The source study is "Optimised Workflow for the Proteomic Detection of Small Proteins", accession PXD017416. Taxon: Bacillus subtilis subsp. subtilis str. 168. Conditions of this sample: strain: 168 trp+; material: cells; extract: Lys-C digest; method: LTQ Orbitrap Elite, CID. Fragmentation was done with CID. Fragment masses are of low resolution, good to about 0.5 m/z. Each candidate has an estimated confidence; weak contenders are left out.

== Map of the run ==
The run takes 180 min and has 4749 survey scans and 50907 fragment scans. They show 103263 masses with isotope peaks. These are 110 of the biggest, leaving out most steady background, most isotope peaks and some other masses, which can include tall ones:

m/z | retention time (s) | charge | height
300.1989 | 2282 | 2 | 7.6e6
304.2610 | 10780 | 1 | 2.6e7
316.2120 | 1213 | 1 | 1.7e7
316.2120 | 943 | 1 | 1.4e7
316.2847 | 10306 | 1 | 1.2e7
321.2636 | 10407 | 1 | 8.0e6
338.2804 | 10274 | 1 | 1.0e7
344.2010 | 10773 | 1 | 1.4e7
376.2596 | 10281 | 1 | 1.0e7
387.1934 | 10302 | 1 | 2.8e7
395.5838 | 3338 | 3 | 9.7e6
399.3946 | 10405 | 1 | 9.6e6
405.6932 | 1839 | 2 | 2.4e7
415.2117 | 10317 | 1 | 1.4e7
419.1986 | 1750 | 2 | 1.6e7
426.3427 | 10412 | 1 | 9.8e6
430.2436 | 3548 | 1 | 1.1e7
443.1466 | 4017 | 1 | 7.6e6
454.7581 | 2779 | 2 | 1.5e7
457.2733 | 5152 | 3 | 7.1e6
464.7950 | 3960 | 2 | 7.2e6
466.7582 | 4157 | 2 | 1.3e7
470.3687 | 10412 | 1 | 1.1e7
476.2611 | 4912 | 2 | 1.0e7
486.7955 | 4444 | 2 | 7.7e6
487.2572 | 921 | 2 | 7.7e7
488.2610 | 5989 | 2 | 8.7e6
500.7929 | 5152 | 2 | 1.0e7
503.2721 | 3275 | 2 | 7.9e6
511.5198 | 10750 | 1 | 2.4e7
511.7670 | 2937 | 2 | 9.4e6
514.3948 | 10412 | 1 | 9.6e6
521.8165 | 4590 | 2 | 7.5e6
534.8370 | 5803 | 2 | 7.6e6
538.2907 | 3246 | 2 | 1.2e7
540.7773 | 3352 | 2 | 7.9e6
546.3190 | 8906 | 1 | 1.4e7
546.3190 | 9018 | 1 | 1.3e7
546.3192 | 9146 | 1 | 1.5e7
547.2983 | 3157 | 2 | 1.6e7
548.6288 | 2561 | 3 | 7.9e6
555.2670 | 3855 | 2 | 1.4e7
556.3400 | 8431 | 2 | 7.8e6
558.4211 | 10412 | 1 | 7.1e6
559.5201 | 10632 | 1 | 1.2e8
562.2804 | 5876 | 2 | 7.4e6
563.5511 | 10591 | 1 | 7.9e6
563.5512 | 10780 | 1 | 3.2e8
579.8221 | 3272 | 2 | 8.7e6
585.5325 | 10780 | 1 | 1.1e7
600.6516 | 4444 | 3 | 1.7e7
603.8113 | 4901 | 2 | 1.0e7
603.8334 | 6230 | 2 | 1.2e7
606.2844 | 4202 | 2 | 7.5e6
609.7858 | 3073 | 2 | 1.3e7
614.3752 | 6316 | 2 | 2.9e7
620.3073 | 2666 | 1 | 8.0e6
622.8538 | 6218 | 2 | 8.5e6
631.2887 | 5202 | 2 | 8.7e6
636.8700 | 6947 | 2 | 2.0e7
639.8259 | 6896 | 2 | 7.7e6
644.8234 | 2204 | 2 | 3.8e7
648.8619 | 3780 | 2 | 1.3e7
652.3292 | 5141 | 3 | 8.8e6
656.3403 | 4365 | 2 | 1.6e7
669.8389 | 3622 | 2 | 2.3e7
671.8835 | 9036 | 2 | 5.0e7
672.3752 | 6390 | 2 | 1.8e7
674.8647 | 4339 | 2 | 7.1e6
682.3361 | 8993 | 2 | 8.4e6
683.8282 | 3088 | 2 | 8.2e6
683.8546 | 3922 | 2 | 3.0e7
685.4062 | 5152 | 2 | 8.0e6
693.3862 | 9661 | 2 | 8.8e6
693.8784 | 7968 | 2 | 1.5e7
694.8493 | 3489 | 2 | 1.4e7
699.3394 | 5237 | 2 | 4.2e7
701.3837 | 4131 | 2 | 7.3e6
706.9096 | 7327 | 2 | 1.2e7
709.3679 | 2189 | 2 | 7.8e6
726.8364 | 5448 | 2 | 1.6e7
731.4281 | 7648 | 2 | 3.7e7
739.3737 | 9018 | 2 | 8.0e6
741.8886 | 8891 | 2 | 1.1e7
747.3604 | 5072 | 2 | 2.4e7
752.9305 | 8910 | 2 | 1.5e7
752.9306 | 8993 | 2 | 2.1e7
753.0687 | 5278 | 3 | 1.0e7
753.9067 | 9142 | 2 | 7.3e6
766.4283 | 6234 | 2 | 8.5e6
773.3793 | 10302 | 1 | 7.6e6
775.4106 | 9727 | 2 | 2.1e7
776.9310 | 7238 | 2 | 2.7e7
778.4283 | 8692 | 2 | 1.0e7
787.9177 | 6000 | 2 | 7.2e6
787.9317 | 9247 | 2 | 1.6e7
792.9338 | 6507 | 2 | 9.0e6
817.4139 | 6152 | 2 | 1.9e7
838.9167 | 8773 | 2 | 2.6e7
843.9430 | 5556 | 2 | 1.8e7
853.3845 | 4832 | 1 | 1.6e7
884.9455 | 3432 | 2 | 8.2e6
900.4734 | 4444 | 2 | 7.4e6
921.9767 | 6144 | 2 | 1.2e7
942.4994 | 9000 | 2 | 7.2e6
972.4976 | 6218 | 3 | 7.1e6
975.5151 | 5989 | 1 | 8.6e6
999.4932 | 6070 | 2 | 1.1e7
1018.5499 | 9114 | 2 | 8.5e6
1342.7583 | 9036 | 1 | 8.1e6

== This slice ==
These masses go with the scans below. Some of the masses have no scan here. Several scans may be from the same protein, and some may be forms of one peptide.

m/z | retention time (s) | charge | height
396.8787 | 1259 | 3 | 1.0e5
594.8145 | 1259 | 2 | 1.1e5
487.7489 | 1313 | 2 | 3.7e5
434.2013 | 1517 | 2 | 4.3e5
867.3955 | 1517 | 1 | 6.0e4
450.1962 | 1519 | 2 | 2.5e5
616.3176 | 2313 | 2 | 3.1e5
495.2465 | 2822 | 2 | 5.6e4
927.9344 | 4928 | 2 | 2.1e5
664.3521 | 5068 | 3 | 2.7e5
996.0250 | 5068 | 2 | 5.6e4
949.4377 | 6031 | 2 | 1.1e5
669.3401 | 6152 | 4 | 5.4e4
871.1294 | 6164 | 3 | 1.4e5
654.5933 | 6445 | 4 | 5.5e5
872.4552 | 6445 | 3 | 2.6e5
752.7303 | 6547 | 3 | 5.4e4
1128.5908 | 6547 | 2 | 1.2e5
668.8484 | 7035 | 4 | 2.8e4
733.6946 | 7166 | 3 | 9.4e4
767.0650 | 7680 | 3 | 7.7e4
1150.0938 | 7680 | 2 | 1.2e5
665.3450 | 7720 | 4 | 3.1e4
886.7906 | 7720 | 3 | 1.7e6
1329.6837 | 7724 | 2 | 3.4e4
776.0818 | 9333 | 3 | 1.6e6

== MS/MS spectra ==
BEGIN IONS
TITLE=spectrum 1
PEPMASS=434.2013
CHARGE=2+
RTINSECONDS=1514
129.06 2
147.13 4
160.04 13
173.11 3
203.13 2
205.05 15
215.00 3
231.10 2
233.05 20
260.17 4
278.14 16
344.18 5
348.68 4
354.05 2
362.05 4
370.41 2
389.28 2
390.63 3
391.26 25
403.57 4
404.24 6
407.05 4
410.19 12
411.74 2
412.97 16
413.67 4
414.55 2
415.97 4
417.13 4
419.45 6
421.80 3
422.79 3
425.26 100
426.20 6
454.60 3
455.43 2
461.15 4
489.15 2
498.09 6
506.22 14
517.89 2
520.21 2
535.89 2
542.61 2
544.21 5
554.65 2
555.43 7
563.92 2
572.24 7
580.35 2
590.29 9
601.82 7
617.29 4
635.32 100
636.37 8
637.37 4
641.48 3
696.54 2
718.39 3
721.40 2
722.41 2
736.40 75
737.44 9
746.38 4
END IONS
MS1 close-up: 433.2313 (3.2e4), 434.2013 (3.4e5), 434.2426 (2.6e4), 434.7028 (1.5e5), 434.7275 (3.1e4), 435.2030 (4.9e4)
Assignments: 147.13 y(1) +K; 278.14 y(2) +M; 506.22 y(4) +VE; 635.32 y(5) +E; 736.40 y(6) +T; 233.05 b(2) +MT; 362.05 b(3) +E; 461.15 b(4) +V; 590.29 b(5) +E; 721.40 b(6) +M; 129.06 y(1)-H2O; 260.17 y(2)-H2O; 389.28 y(3)-H2O; 617.29 y(5)-H2O; 718.39 y(6)-H2O; 215.00 b(2)-H2O; 344.18 b(3)-H2O; 572.24 b(5)-H2O; 205.05 a(2); 425.26 parent-H2O^2; 636.37 y(5) 13C; 737.44 y(6) 13C
First choice: MTEVEMK [0.99]

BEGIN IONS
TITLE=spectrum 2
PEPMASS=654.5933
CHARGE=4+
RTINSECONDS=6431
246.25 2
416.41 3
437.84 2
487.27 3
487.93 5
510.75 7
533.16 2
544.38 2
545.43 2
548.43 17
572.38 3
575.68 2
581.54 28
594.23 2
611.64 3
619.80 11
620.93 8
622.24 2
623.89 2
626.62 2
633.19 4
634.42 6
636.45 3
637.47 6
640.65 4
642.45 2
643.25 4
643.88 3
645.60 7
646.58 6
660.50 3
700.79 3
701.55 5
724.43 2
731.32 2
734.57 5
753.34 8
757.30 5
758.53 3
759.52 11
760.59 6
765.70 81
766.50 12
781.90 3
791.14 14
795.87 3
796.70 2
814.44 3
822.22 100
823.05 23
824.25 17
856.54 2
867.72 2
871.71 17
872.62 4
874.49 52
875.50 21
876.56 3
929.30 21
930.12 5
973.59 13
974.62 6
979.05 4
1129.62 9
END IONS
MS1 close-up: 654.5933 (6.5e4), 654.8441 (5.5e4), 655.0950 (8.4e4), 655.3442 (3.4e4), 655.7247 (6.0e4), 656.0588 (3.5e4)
Assignments: 246.25 y(2) +VK; 416.41 y(4) +GI; 545.43 y(5) +E; 660.50 y(6) +D; 759.52 y(7) +V; 874.49 y(8) +D; 973.59 y(9) +V; 765.70 b(13)^2; 822.22 b(14)^2 +L; 548.43 b(14)^3; 871.71 b(15)^2 +V; 581.54 b(15)^3; 929.30 b(16)^2 +D; 619.80 b(16)^3; 791.14 b(21)^3; 642.45 y(6)-H2O; 856.54 y(8)-H2O; 760.59 y(7) 13C; 875.50 y(8) 13C; 974.62 y(9) 13C
First choice: LRPFLLRDGGDC[Carbamidomethyl]ELVDVDEGIVK [0.99]

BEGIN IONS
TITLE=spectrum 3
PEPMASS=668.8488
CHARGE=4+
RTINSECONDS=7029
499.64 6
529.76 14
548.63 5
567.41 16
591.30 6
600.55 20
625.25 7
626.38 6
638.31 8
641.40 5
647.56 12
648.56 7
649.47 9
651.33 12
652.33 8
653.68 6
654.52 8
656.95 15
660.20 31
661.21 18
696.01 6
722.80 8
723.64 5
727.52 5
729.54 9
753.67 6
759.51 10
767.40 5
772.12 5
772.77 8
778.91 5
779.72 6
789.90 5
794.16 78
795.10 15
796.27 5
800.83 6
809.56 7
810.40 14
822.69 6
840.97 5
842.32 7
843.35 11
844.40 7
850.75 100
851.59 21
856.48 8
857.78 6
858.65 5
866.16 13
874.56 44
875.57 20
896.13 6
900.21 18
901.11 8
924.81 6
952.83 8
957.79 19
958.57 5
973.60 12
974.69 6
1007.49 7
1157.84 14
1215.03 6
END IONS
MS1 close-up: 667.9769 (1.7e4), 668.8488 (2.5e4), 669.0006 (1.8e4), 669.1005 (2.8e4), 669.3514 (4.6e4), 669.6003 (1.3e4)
Against scan 2, this peptide measures about 57.02 Da heavier. Shared peaks include that scan's y(6), y(7), y(8) and y(9). Moved by the same mass, divided by the ion's charge: scan 2's b(13)^2 to 794.16, b(14)^2 to 850.75, b(14)^3 to 567.41, b(15)^2 to 900.21, b(15)^3 to 600.55.
Assignments: 660.20 y(6); 759.51 y(7) +V; 874.56 y(8) +D; 973.60 y(9) +V; 649.47 b(11)^2; 729.54 b(12)^2 +C[Carbamidomethyl]; 794.16 b(13)^2 +E; 529.76 b(13)^3; 850.75 b(14)^2 +L; 567.41 b(14)^3; 900.21 b(15)^2 +V; 600.55 b(15)^3; 957.79 b(16)^2 +D; 1157.84 b(20)^2; 856.48 y(8)-H2O; 875.57 y(8) 13C; 974.69 y(9) 13C
First choice: [Carbamidomethyl]-LRPFLLRDGGDC[Carbamidomethyl]ELVDVDEGIVK [0.60]; LRPFLLRD[Carbamidomethyl]GGDC[Carbamidomethyl]ELVDVDEGIVK [0.05]; LRPFLLRDGGD[Carbamidomethyl]C[Carbamidomethyl]ELVDVDEGIVK [0.05]; other [0.30]
The peaks do not settle the modification site.

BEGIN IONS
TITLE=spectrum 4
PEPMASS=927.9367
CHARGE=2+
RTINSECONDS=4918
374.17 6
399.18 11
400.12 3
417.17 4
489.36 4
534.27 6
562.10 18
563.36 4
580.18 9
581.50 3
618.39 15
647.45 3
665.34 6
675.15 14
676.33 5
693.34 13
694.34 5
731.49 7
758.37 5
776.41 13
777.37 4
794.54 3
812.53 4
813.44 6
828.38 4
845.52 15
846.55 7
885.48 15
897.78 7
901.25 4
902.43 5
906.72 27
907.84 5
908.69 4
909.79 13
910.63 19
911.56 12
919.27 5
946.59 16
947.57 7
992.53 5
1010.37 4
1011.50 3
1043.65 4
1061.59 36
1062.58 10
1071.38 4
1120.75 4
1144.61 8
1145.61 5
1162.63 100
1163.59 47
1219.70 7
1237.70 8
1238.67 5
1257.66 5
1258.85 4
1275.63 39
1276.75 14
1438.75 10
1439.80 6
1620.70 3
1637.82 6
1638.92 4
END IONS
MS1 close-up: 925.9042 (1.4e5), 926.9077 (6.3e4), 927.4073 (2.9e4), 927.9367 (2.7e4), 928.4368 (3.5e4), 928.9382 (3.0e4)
Assignments: 374.17 y(4); 489.36 y(5) +D; 618.39 y(6) +E; 731.49 y(7) +I; 845.52 y(8) +N; 946.59 y(9) +T; 1061.59 y(10) +D; 1162.63 y(11) +T; 1275.63 y(12) +I; 1438.75 y(13) +Y; 417.17 b(4); 580.18 b(5) +Y; 693.34 b(6) +I; 794.54 b(7) +T; 1010.37 b(9) +DT; 1237.70 b(11) +NI; 1637.82 b(15); 828.38 y(8)-NH3; 1043.65 y(10)-H2O; 1144.61 y(11)-H2O; 1257.66 y(12)-H2O; 399.18 b(4)-H2O; 776.41 b(7)-H2O; 992.53 b(9)-H2O; 1219.70 b(11)-H2O; 1620.70 b(15)-NH3; 665.34 a(6); 400.12 b(4)-H2O 13C; 694.34 b(6) 13C; 777.37 b(7)-H2O 13C; 846.55 y(8) 13C; 947.57 y(9) 13C; 1011.50 b(9) 13C; 1062.58 y(10) 13C; 1163.59 y(11) 13C; 1238.67 b(11) 13C; 1258.85 y(12)-H2O 13C; 1276.75 y(12) 13C; 1439.80 y(13) 13C; 1638.92 b(15) 13C
First choice: ETADYITDTNIEDGVAK [0.99]

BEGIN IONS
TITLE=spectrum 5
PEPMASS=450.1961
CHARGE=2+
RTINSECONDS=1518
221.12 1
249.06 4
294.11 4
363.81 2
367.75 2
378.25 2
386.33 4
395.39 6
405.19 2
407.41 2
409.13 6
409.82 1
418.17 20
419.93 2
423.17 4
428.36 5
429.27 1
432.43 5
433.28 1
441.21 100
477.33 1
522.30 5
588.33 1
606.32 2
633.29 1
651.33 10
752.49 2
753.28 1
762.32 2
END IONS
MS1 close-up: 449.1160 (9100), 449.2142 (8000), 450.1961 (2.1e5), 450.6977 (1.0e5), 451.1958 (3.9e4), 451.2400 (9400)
Assignments: 294.11 y(2) +M[Oxidation]K; 423.17 y(3) +E; 522.30 y(4) +V; 651.33 y(5) +E; 249.06 b(2) +M[Oxidation]T; 378.25 b(3) +E; 405.19 y(3)-H2O; 367.75 y(6)-H2O^2; 441.21 parent-H2O^2
First choice: M[Oxidation]TEVEM[Oxidation]K [0.99]

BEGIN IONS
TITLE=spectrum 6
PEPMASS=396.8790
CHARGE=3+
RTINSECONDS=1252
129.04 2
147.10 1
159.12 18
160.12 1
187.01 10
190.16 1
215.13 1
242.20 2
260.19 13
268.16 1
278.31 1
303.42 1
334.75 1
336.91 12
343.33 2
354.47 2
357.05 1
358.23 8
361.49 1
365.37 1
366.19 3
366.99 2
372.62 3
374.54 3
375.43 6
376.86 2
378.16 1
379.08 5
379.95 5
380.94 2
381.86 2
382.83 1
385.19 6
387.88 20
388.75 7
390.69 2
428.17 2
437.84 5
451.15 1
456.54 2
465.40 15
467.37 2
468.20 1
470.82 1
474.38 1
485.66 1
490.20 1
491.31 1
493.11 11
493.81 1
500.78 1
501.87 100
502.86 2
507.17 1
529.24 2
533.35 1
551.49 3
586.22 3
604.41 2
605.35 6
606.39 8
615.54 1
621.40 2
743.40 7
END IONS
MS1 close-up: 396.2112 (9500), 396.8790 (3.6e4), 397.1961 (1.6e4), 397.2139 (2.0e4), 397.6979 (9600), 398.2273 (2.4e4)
Assignments: 260.19 y(2) +IK; 437.84 y(7)^2; 501.87 y(8)^2 +Q; 551.49 y(9)^2 +V; 187.01 b(2) +SV; 465.40 b(8)^2; 159.12 a(2); 493.11 y(8)-H2O^2 or y(8)-NH3^2
First choice: SVQREDVDIK [0.99]

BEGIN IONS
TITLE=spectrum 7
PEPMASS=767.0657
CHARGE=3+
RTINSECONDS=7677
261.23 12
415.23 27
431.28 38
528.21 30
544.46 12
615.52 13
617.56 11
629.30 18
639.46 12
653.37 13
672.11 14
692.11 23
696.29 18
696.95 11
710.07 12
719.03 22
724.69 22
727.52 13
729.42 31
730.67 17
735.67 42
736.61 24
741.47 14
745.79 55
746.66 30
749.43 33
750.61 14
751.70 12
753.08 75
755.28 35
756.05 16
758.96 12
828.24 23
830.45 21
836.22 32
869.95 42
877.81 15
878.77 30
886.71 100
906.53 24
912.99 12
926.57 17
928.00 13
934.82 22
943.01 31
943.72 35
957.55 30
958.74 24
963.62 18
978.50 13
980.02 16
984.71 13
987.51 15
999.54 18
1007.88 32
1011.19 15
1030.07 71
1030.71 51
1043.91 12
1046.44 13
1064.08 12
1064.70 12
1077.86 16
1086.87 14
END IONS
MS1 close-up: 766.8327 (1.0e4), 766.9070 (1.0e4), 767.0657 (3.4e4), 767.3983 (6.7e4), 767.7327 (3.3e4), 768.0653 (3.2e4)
Assignments: 261.23 y(2) +NK; 431.28 y(4) +GI; 544.46 y(5) +L; 729.42 y(7) +NA; 957.55 y(9) +EV; 692.11 y(13)^2; 735.67 y(14)^2 +S; 836.22 y(16)^2 +NS; 886.71 y(17)^2 +T; 943.01 y(18)^2 +I; 1007.88 y(19)^2 +E; 1064.08 y(20)^2 +L; 415.23 b(3) +[Carbamyl]-ELE; 528.21 b(4) +I; 629.30 b(5) +T; 830.45 b(7) +NS; 672.11 b(12)^2; 878.77 b(16)^2; 963.62 b(18)^2 +LG; 727.52 b(13)-H2O^2; 1011.19 b(19)-H2O^2; 615.52 b(11)^2 or y(6)
First choice: [Carbamyl]-ELEITNSSPTNIEVNALGINK [0.90]

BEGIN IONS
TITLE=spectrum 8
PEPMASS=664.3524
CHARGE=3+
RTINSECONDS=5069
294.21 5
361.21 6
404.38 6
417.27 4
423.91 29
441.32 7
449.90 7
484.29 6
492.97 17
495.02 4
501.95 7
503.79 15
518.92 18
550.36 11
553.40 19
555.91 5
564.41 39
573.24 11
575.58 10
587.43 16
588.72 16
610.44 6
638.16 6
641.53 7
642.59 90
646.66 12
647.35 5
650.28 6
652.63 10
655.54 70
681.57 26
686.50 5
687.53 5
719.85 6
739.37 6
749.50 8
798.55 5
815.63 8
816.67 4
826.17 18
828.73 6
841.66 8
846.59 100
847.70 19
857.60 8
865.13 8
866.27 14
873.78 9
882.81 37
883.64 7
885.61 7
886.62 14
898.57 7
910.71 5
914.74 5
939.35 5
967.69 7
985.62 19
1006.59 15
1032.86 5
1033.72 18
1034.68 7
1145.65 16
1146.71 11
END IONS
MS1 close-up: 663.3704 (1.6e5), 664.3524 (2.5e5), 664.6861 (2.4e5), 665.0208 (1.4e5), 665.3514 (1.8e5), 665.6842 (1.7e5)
Assignments: 361.21 y(3) +TLK; 575.58 y(5) +TI; 749.50 y(7) +SS; 846.59 y(8) +P; 423.91 y(8)^2; 1006.59 y(9) +C[Carbamidomethyl]; 503.79 y(9)^2; 655.54 y(12)^2 +C[Carbamidomethyl]GS; 719.85 y(14)^2 +GA; 553.40 b(4); 610.44 b(5) +G; 681.57 b(6) +A; 841.66 b(7) +C[Carbamidomethyl]; 898.57 b(8) +G; 449.90 b(8)^2; 985.62 b(9) +S; 1145.65 b(10) +C[Carbamidomethyl]; 573.24 b(10)^2; 967.69 b(9)-H2O; 564.41 b(10)-H2O^2; 847.70 y(8) 13C; 1146.71 b(10) 13C
First choice: [Carbamidomethyl]-LRLLGAC[Carbamidomethyl]GSC[Carbamidomethyl]PSSTITLK [0.55]; other [0.45]

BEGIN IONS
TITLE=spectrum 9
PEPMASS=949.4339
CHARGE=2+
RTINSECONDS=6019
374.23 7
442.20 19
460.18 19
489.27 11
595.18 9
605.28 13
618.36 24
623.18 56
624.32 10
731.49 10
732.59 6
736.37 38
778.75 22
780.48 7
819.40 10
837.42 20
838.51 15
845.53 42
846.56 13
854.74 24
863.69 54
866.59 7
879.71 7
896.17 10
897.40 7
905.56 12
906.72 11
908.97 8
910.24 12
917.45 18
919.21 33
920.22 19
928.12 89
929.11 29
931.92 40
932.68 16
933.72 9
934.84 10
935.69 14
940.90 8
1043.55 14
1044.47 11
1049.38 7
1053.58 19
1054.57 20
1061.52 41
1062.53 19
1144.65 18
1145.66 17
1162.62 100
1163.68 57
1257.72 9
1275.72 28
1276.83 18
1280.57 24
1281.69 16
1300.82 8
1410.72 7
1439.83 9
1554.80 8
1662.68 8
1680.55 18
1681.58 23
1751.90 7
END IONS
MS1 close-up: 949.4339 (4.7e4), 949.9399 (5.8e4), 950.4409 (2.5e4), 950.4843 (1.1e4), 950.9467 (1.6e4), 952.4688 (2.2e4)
Against scan 4, the neutral mass is about 42.99 Da heavier. Recurring here: scan 4's y(4), y(5), y(6), y(7), y(8), y(10), y(11) and y(12). Shifted by that mass: that scan's b(4) to 460.18, b(5) to 623.18, b(6) to 736.37, b(7) to 837.42, b(9) to 1053.58.
Assignments: 374.23 y(4); 489.27 y(5) +D; 618.36 y(6) +E; 731.49 y(7) +I; 845.53 y(8) +N; 1061.52 y(10) +DT; 1162.62 y(11) +T; 1275.72 y(12) +I; 863.69 y(16)^2; 460.18 b(4); 623.18 b(5) +Y; 736.37 b(6) +I; 837.42 b(7) +T; 1053.58 b(9) +DT; 1280.57 b(11) +NI; 1751.90 b(16); 1043.55 y(10)-H2O; 1144.65 y(11)-H2O; 1257.72 y(12)-H2O; 442.20 b(4)-H2O; 605.28 b(5)-H2O; 819.40 b(7)-H2O; 1662.68 b(15)-H2O; 624.32 b(5) 13C; 846.56 y(8) 13C; 1044.47 y(10)-H2O 13C; 1062.53 y(10) 13C; 1145.66 y(11)-H2O 13C; 1163.68 y(11) 13C; 1276.83 y(12) 13C; 1281.69 b(11) 13C
First choice: [Carbamyl]-ETADYITDTNIEDGVAK [0.90]

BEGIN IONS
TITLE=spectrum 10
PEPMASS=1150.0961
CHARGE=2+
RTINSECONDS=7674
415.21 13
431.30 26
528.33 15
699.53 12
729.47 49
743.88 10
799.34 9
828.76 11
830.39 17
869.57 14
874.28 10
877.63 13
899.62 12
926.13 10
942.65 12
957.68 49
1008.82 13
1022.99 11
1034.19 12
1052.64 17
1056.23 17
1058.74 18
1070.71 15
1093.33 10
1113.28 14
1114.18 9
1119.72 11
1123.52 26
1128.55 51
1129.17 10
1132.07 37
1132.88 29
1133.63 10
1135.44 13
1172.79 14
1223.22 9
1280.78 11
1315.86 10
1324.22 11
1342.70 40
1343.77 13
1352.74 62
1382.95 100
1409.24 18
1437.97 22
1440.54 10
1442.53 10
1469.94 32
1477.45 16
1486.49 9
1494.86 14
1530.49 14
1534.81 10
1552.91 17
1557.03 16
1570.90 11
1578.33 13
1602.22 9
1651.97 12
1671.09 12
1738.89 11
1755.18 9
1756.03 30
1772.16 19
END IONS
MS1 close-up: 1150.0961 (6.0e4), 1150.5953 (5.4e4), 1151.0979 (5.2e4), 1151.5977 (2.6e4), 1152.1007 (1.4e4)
Same neutral mass as scan 7, in a different charge state and at about the same time. Shared peaks include that scan's b(3), b(4), b(7), y(4), y(7) and y(9).
Assignments: 431.30 y(4); 729.47 y(7) +NAL; 828.76 y(8) +V; 957.68 y(9) +E; 1070.71 y(10) +I; 1382.95 y(13) +PTN; 1469.94 y(14) +S; 1557.03 y(15) +S; 1671.09 y(16) +N; 1772.16 y(17) +T; 415.21 b(3) +[Carbamyl]-ELE; 528.33 b(4) +I; 830.39 b(7) +TNS; 1342.70 b(12); 1570.90 b(14) +EV; 1756.03 b(16) +NA; 1052.64 y(10)-H2O; 899.62 b(8)-H2O; 1552.91 b(14)-H2O; 1738.89 b(16)-NH3; 1343.77 b(12) 13C
First choice: [Carbamyl]-ELEITNSSPTNIEVNALGINK [0.85]; other [0.15]

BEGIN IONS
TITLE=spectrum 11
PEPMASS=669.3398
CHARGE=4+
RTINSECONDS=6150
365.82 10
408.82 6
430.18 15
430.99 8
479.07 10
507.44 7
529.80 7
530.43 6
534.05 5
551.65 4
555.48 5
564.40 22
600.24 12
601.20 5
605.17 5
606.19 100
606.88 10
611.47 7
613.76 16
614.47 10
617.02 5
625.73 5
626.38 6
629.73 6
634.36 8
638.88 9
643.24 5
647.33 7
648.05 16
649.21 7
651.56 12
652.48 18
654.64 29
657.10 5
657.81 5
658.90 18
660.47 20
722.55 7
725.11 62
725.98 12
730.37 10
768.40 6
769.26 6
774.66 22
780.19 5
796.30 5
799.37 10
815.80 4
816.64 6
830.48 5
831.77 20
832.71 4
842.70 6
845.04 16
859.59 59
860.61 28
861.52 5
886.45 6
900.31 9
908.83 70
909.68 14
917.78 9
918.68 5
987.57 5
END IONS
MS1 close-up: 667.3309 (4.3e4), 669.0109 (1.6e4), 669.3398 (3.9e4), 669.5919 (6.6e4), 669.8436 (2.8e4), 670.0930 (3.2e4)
Assignments: 722.55 y(6); 859.59 y(7) +H; 987.57 y(8) +Q; 725.11 y(12)^2; 774.66 y(13)^2 +V; 831.77 y(14)^2 +N; 799.37 y(21)^3; 530.43 b(4); 730.37 b(6) +AE; 365.82 b(6)^2; 479.07 b(8)^2 +EP; 564.40 b(10)^2 +GN; 613.76 b(11)^2 +V; 430.18 b(7)^2 or y(7)^2; 606.19 y(16)^3 or b(16)^3; 908.83 y(16)^2 or b(16)^2; 860.61 y(7) 13C
First choice: [Carbamyl]-VHIHAEEPGNVLNYAQHYGELIK [0.80]; other [0.20]

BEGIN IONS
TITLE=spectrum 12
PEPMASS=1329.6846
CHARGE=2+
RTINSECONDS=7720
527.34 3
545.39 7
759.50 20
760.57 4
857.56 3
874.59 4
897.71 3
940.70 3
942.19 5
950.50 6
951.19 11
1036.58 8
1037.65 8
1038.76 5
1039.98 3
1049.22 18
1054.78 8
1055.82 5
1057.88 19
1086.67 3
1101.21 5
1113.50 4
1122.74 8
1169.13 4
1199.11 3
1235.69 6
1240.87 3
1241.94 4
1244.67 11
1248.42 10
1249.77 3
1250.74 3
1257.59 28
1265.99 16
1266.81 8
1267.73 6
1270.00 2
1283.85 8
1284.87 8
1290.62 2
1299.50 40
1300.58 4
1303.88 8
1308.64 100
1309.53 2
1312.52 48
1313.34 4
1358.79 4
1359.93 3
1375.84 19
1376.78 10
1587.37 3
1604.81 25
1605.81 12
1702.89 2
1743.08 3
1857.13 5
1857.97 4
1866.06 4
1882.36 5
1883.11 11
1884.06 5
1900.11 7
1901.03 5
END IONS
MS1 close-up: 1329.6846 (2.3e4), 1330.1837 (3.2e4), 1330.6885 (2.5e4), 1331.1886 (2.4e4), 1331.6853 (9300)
Assignments: 545.39 y(5); 759.50 y(7) +VD; 874.59 y(8) +D; 1086.67 y(10) +LV; 1375.84 y(12) +C[Carbamidomethyl]E; 1604.81 y(15) +GGD; 1054.78 b(8); 1283.85 b(11) +GGD; 1900.11 b(16); 1057.88 b(18)^2 +VD; 527.34 y(5)-H2O; 857.56 y(8)-NH3; 1358.79 y(12)-NH3; 1702.89 y(16)-NH3; 1036.58 b(8)-H2O; 1265.99 b(11)-H2O; 1883.11 b(16)-NH3; 760.57 y(7) 13C; 1055.82 b(8) 13C; 1284.87 b(11) 13C; 1359.93 y(12)-NH3 13C; 1376.78 y(12) 13C; 1605.81 y(15) 13C; 1884.06 b(16)-NH3 13C; 1901.03 b(16) 13C
First choice: [Carbamyl]-LRPFLLRDGGDC[Carbamidomethyl]ELVDVDEGIVK [0.35]; other [0.65]

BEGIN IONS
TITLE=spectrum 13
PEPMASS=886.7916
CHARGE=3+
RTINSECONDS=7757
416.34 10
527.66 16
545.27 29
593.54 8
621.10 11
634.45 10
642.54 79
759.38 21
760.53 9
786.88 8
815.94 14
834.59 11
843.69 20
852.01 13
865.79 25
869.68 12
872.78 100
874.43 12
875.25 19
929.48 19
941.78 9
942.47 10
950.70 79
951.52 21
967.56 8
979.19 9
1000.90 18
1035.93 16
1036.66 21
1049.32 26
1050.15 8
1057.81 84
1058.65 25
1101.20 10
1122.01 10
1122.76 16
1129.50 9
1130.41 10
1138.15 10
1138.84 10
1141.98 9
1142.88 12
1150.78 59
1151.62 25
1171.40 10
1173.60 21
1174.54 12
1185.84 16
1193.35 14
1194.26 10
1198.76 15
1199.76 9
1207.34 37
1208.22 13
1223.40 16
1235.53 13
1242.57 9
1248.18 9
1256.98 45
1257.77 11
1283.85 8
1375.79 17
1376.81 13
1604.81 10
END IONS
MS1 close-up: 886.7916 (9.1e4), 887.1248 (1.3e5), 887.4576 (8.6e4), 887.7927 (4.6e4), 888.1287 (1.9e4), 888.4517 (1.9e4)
Against scan 2, the neutral mass is about 43.01 Da heavier. The peaks in common include that scan's y(4), y(5), y(7) and y(8). Moved by the same mass, divided by the ion's charge: that scan's b(13)^2 to 786.88, b(14)^2 to 843.69, b(16)^2 to 950.70.
Assignments: 416.34 y(4); 545.27 y(5) +E; 759.38 y(7) +VD; 874.43 y(8) +D; 1375.79 y(12); 1604.81 y(15) +GGD; 1173.60 y(21)^2; 642.54 b(11)^2; 786.88 b(13)^2 +C[Carbamidomethyl]E; 843.69 b(14)^2 +L; 950.70 b(16)^2 +VD; 1057.81 b(18)^2 +VD; 1122.01 b(19)^2 +E; 1150.78 b(20)^2 +G; 1207.34 b(21)^2 +I; 1256.98 b(22)^2 +V; 1036.66 b(8)-H2O; 760.53 y(7) 13C; 1376.81 y(12) 13C
First choice: [Carbamyl]-LRPFLLRDGGDC[Carbamidomethyl]ELVDVDEGIVK [0.80]; other [0.20]

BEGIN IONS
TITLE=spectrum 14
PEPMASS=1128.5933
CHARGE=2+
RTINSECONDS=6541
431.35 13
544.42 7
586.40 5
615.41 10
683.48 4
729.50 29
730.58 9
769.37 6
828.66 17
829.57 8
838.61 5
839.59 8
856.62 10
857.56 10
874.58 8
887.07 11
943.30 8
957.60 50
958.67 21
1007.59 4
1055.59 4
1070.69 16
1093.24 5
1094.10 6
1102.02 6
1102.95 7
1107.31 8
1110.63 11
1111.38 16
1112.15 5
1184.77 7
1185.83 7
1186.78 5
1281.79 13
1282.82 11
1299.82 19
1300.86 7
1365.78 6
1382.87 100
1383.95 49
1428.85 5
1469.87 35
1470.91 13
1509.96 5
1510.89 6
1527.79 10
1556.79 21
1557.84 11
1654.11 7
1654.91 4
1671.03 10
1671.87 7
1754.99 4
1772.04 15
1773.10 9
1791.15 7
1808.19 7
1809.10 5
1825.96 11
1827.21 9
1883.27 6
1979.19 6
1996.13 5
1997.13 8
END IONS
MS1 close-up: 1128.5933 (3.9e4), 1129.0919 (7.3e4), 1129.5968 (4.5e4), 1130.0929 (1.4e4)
Against scan 7, the neutral mass is about 43.00 Da lighter. Shared peaks include scan 7's y(4), y(5), y(7), y(9), y(18)^2 and y(19)^2. Moved by the same mass: scan 7's b(5) to 586.40.
Assignments: 431.35 y(4); 544.42 y(5) +L; 615.41 y(6) +A; 729.50 y(7) +N; 828.66 y(8) +V; 957.60 y(9) +E; 1070.69 y(10) +I; 1184.77 y(11) +N; 1382.87 y(13) +PT; 1469.87 y(14) +S; 1556.79 y(15) +S; 1671.03 y(16) +N; 1772.04 y(17) +T; 943.30 y(18)^2 +I; 1007.59 y(19)^2 +E; 586.40 b(5); 874.58 b(8) +NSS; 1299.82 b(12); 1428.85 b(13) +E; 1527.79 b(14) +V; 1825.96 b(17) +NAL; 1365.78 y(13)-NH3; 1754.99 y(17)-NH3; 1997.13 y(19)-NH3; 683.48 b(6)-NH3; 769.37 b(7)-H2O; 856.62 b(8)-H2O; 857.56 b(8)-NH3; 1055.59 b(10)-NH3; 1281.79 b(12)-H2O; 1509.96 b(14)-H2O; 1510.89 b(14)-NH3; 1979.19 b(19)-NH3; 730.58 y(7) 13C; 829.57 y(8) 13C; 958.67 y(9) 13C; 1282.82 b(12)-H2O 13C; 1300.86 b(12) 13C; 1383.95 y(13) 13C; 1470.91 y(14) 13C; 1557.84 y(15) 13C; 1671.87 y(16) 13C; 1773.10 y(17) 13C
First choice: ELEITNSSPTNIEVNALGINK [0.99]

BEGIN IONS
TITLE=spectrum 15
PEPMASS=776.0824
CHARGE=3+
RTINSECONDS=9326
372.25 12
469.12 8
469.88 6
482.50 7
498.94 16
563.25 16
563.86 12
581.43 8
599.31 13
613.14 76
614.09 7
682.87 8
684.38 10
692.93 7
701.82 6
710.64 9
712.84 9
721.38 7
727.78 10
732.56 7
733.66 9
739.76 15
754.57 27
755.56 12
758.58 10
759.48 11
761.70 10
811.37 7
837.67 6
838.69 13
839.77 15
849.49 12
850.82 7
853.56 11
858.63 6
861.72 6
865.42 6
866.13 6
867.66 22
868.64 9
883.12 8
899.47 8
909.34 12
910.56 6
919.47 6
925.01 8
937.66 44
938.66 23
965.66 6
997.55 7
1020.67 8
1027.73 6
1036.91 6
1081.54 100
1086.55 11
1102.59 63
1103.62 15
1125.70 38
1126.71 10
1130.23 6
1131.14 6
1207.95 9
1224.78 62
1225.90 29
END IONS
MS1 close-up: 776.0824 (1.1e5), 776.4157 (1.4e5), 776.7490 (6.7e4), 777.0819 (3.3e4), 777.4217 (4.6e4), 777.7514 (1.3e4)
Assignments: 849.49 y(7); 1102.59 y(10) +PGV; 754.57 b(7); 867.66 b(8) +L; 498.94 b(9)^2 +E; 1125.70 b(10) +E; 563.25 b(10)^2; 1224.78 b(11) +V; 613.14 b(11)^2; 739.76 b(14)^2 +PGV; 853.56 b(16)^2 +VE; 1081.54 b(20)^2; 755.56 b(7) 13C; 868.64 b(8) 13C; 1103.62 y(10) 13C; 1126.71 b(10) 13C; 1225.90 b(11) 13C
First choice: [Carbamyl]-AGIERALLEEVPGVVEVEQVF [0.35]; other [0.65]

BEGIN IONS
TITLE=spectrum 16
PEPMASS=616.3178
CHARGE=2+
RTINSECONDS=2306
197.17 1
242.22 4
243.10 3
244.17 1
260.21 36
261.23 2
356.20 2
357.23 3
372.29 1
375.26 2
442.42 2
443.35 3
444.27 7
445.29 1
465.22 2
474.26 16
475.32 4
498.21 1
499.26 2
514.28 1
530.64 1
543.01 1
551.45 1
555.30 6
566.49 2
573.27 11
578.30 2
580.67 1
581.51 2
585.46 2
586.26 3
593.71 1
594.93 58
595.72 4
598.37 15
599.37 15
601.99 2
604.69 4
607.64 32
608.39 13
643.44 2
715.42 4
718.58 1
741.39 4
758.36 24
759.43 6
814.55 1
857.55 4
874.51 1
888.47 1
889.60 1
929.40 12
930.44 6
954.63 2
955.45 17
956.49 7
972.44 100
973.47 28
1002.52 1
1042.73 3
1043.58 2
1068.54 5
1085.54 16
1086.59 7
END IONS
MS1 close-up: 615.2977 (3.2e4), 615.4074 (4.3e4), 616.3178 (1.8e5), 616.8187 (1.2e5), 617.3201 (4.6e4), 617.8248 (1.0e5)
Assignments: 260.21 y(2) +IK; 375.26 y(3) +D; 474.26 y(4) +V; 758.36 b(6); 972.44 b(8) +VD; 1085.54 b(9) +I; 242.22 y(2)-H2O; 357.23 y(3)-H2O; 741.39 b(6)-NH3; 955.45 b(8)-NH3; 1068.54 b(9)-NH3; 607.64 parent-H2O^2; 475.32 y(4) 13C; 759.43 b(6) 13C; 956.49 b(8)-NH3 13C; 973.47 b(8) 13C; 1086.59 b(9) 13C
First choice: [Carbamyl]-SVQREDVDIK [0.90]

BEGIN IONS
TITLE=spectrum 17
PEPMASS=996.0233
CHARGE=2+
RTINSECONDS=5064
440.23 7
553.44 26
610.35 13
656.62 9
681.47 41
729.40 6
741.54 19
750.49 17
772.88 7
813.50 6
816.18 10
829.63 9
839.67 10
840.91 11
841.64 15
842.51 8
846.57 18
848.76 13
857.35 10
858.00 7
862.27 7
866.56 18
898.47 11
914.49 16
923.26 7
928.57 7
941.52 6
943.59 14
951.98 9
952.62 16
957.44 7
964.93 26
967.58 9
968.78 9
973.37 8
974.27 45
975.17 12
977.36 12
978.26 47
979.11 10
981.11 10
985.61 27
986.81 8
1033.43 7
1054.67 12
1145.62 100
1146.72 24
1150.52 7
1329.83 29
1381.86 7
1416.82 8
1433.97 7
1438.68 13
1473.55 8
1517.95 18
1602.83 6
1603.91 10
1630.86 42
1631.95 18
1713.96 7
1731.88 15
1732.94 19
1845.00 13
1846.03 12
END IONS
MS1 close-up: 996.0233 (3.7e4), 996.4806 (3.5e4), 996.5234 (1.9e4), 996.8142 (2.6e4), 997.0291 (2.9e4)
Assignments: 846.57 y(8); 1150.52 y(11) +GSC[Carbamidomethyl]; 1381.86 y(13) +AC[Carbamidomethyl]; 1438.68 y(14) +G; 440.23 b(3) +[Carbamidomethyl]-LRL; 553.44 b(4) +L; 610.35 b(5) +G; 681.47 b(6) +A; 841.64 b(7) +C[Carbamidomethyl]; 898.47 b(8) +G; 985.61 b(9) +S; 1145.62 b(10) +C[Carbamidomethyl]; 1329.83 b(12) +PS; 1416.82 b(13) +S; 1630.86 b(15) +TI; 816.18 b(15)^2; 1731.88 b(16) +T; 866.56 b(16)^2; 1845.00 b(17) +L; 923.26 b(17)^2; 829.63 y(8)-NH3; 967.58 b(9)-H2O; 1713.96 b(16)-H2O; 813.50 a(7); 1602.83 a(15); 842.51 b(7) 13C; 1146.72 b(10) 13C; 1631.95 b(15) 13C; 1732.94 b(16) 13C; 1846.03 b(17) 13C
First choice: [Carbamidomethyl]-LRLLGAC[Carbamidomethyl]GSC[Carbamidomethyl]PSSTITLK [0.70]; other [0.30]

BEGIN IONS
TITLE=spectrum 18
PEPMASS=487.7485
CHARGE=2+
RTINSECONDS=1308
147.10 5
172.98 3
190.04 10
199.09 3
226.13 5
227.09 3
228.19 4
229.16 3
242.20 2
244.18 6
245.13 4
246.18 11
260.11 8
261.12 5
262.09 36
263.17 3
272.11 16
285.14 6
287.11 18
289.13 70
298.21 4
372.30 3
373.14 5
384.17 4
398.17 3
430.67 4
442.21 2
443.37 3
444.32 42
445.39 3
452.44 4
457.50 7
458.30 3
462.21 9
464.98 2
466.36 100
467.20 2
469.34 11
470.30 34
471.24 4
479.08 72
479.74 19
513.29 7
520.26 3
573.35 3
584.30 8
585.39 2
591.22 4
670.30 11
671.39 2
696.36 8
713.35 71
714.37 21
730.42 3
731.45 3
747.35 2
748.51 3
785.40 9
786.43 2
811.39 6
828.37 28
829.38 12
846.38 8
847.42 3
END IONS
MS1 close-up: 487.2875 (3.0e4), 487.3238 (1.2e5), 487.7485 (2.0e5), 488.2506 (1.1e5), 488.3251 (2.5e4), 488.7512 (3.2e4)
Assignments: 147.10 y(1) +K; 262.09 y(2) +D; 462.21 y(4) +AE; 591.22 y(5) +E; 747.35 y(6) +R; 228.19 b(2) +[Carbamyl]-AI; 384.17 b(3) +R; 513.29 b(4) +E; 584.30 b(5) +A; 713.35 b(6) +E; 828.37 b(7) +D; 244.18 y(2)-H2O; 373.14 y(3)-H2O; 287.11 y(5)-H2O^2; 730.42 y(6)-NH3; 696.36 b(6)-NH3; 811.39 b(7)-NH3; 479.08 parent-H2O^2; 585.39 b(5) 13C; 714.37 b(6) 13C; 829.38 b(7) 13C
First choice: [Carbamyl]-AIREAEDK [0.85]; other [0.15]

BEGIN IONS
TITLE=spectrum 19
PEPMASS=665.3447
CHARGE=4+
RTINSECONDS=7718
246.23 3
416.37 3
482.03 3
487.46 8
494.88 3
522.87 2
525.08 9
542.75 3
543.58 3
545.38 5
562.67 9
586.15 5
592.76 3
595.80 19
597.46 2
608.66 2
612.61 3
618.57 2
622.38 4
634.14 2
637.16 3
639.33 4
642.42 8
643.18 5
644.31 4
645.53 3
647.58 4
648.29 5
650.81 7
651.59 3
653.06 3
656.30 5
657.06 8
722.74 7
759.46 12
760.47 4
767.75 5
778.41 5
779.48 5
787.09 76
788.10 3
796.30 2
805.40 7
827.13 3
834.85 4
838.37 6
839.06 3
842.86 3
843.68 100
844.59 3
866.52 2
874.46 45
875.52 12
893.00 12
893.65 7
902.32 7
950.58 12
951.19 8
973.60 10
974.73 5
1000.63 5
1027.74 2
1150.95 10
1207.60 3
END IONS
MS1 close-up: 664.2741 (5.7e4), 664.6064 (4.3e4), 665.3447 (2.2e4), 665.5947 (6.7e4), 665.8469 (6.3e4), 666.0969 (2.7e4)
Relative to scan 2, this peptide measures about 43.01 Da heavier. The peaks in common include scan 2's y(2), y(4), y(5), y(7), y(8) and y(9). Shifted by that mass, divided by the ion's charge: that scan's b(13)^2 to 787.09, b(14)^2 to 843.68, b(14)^3 to 562.67, b(15)^2 to 893.00, b(15)^3 to 595.80.
Assignments: 246.23 y(2) +VK; 416.37 y(4) +GI; 545.38 y(5) +E; 759.46 y(7) +VD; 874.46 y(8) +D; 973.60 y(9) +V; 787.09 b(13)^2; 525.08 b(13)^3; 843.68 b(14)^2 +L; 562.67 b(14)^3; 893.00 b(15)^2 +V; 595.80 b(15)^3; 950.58 b(16)^2 +D; 1150.95 b(20)^2; 760.47 y(7) 13C; 875.52 y(8) 13C; 974.73 y(9) 13C
First choice: [Carbamyl]-LRPFLLRDGGDC[Carbamidomethyl]ELVDVDEGIVK [0.55]; other [0.45]

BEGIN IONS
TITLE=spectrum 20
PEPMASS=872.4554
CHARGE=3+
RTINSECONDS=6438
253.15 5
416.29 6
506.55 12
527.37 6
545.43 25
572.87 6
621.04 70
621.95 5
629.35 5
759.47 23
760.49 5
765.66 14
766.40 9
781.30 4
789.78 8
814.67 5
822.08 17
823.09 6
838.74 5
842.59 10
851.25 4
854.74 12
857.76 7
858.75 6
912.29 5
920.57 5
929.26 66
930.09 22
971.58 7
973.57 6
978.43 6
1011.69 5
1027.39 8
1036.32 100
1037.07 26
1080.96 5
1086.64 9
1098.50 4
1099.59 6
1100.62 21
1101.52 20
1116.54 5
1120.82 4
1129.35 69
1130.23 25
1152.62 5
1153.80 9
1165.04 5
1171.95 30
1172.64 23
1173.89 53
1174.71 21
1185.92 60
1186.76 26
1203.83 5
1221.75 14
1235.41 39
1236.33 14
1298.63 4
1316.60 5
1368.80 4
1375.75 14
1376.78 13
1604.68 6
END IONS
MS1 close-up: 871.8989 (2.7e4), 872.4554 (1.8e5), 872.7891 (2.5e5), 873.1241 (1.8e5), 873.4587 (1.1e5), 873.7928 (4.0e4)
The same neutral mass as scan 2, at another charge and at about the same time. The peaks in common include that scan's b(14)^2, b(16)^2, y(4), y(5), y(7) and y(9).
Assignments: 416.29 y(4); 545.43 y(5) +E; 759.47 y(7) +VD; 973.57 y(9) +VD; 1086.64 y(10) +L; 1375.75 y(12) +C[Carbamidomethyl]E; 1604.68 y(15) +GGD; 1173.89 y(21)^2; 1011.69 b(8); 506.55 b(8)^2; 621.04 b(11)^2 +GGD; 822.08 b(14)^2 +C[Carbamidomethyl]EL; 929.26 b(16)^2 +VD; 978.43 b(17)^2 +V; 1036.32 b(18)^2 +D; 1100.62 b(19)^2 +E; 1129.35 b(20)^2 +G; 1185.92 b(21)^2 +I; 1235.41 b(22)^2 +V; 527.37 y(5)-H2O; 253.15 b(2)-NH3; 765.66 b(13)^2 or y(14)-H2O^2; 760.49 y(7) 13C; 1376.78 y(12) 13C
First choice: LRPFLLRDGGDC[Carbamidomethyl]ELVDVDEGIVK [0.99]

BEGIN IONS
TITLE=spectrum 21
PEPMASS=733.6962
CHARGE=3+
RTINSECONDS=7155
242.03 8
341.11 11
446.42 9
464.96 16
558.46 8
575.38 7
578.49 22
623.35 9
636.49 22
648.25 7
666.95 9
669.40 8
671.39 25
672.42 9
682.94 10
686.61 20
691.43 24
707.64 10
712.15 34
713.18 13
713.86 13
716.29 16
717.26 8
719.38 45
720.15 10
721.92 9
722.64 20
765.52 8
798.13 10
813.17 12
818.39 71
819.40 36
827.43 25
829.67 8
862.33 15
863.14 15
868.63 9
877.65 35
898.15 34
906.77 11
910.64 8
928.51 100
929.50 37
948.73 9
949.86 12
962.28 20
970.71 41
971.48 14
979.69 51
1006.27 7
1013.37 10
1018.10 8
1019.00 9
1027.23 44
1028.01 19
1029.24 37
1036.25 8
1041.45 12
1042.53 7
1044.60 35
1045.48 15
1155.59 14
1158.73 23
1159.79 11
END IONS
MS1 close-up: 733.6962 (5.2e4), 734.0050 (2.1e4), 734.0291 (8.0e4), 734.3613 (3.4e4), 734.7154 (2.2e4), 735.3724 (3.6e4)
Assignments: 446.42 y(3) +WLK; 575.38 y(4) +E; 712.15 y(5) +H; 827.43 y(6) +D; 928.51 y(7) +T; 464.96 y(7)^2; 1041.45 y(8) +I; 1155.59 y(9) +N; 578.49 y(9)^2; 691.43 y(11)^2 +PE; 829.67 y(13)^2 +EF; 1029.24 y(16)^2 +WRG; 671.39 b(5); 818.39 b(6) +F; 1044.60 b(8) +PE; 1158.73 b(9) +N; 636.49 b(10)^2 +I; 813.17 b(13)^2 +TDH; 877.65 b(14)^2 +E; 970.71 b(15)^2 +W; 1027.23 b(16)^2 +L; 558.46 y(4)-NH3; 868.63 b(14)-H2O^2; 1018.10 b(16)-H2O^2; 686.61 y(16)^3 or b(11)^2; 672.42 b(5) 13C; 713.18 y(5) 13C; 819.40 b(6) 13C; 929.50 y(7) 13C; 1042.53 y(8) 13C; 1045.48 b(8) 13C; 1159.79 b(9) 13C
First choice: [Carbamyl]-VWRGEFPENITDHEWLK [0.85]; other [0.15]

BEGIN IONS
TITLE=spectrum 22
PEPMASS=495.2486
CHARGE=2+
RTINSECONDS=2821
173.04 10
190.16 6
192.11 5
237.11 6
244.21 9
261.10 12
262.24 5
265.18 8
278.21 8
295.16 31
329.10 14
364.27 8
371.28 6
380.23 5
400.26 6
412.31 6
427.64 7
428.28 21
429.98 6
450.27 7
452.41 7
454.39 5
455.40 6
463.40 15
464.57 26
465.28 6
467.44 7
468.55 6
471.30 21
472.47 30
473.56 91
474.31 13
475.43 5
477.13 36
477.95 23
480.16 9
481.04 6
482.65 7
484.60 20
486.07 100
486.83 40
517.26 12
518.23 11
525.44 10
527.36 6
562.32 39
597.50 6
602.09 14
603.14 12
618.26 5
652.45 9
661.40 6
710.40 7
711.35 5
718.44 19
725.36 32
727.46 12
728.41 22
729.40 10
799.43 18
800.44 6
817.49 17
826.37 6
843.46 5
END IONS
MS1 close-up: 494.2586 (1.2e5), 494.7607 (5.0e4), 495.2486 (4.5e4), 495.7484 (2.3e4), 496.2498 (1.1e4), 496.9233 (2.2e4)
Assignments: 261.10 y(3) +GGK; 463.40 y(5) +DS; 562.32 y(6) +V; 661.40 y(7) +V; 718.44 y(8) +G; 817.49 y(9) +V; 173.04 b(1) +[Carbamyl]-E; 329.10 b(3) +VG; 428.28 b(4) +V; 527.36 b(5) +V; 729.40 b(7) +DS; 843.46 b(9) +GG; 400.26 a(4); 244.21 a(2) or y(3)-NH3; 486.07 parent-H2O^2
First choice: [Carbamyl]-EVGVVDSGGK [0.90]

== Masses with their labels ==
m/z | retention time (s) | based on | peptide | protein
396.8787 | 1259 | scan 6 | SVQREDVDIK | ycsE
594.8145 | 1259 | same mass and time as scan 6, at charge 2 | SVQREDVDIK | ycsE
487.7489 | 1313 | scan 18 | [Carbamyl]-AIREAEDK | ycsE
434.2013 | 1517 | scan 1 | MTEVEMK | yutI
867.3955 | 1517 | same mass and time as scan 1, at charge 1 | MTEVEMK | yutI
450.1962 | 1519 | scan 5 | M[Oxidation]TEVEM[Oxidation]K | yutI
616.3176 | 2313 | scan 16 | [Carbamyl]-SVQREDVDIK | ycsE
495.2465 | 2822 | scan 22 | [Carbamyl]-EVGVVDSGGK | yloV
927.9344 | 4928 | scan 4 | ETADYITDTNIEDGVAK | ycsE
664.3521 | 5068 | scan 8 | [Carbamidomethyl]-LRLLGAC[Carbamidomethyl]GSC[Carbamidomethyl]PSSTITLK (uncertain) | yutI, if the peptide is right
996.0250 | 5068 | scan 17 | [Carbamidomethyl]-LRLLGAC[Carbamidomethyl]GSC[Carbamidomethyl]PSSTITLK (uncertain) | yutI, if the peptide is right
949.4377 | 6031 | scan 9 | [Carbamyl]-ETADYITDTNIEDGVAK | ycsE
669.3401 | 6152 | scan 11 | [Carbamyl]-VHIHAEEPGNVLNYAQHYGELIK (uncertain) | yloV, if the peptide is right
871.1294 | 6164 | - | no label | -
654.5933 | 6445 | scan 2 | LRPFLLRDGGDC[Carbamidomethyl]ELVDVDEGIVK | yutI
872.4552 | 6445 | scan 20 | LRPFLLRDGGDC[Carbamidomethyl]ELVDVDEGIVK | yutI
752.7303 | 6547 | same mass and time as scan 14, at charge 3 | ELEITNSSPTNIEVNALGINK | ycsE
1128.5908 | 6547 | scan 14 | ELEITNSSPTNIEVNALGINK | ycsE
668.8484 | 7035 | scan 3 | [Carbamidomethyl]-LRPFLLRDGGDC[Carbamidomethyl]ELVDVDEGIVK (uncertain) | yutI, if the peptide is right
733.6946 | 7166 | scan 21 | [Carbamyl]-VWRGEFPENITDHEWLK | ycsE
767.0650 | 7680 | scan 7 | [Carbamyl]-ELEITNSSPTNIEVNALGINK | ycsE
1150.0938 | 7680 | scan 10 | [Carbamyl]-ELEITNSSPTNIEVNALGINK | ycsE
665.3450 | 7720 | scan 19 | [Carbamyl]-LRPFLLRDGGDC[Carbamidomethyl]ELVDVDEGIVK (uncertain) | yutI, if the peptide is right
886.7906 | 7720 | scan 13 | [Carbamyl]-LRPFLLRDGGDC[Carbamidomethyl]ELVDVDEGIVK (uncertain) | yutI, if the peptide is right
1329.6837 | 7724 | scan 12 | [Carbamyl]-LRPFLLRDGGDC[Carbamidomethyl]ELVDVDEGIVK (only a guess) | yutI, if the peptide is right
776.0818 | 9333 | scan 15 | [Carbamyl]-AGIERALLEEVPGVVEVEQVF (only a guess) | yutI, if the peptide is right

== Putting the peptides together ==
- Scans 1, 2, 5 and 20: 2 peptides of Putative nitrogen fixation protein YutI (yutI, O32119). These scans cover residues 34-40 and 50-72 of its 111 residues. Scans 3, 8, 12, 13, 15, 17 and 19 may belong here too.
- Scans 4, 6, 7, 9, 10, 14, 16, 18 and 21: 5 peptides of 5-amino-6-(5-phospho-D-ribitylamino)uracil phosphatase YcsE (ycsE, P42962). These scans cover residues 2-11, 35-42, 118-134, 157-177 and 226-242 of its 249 residues.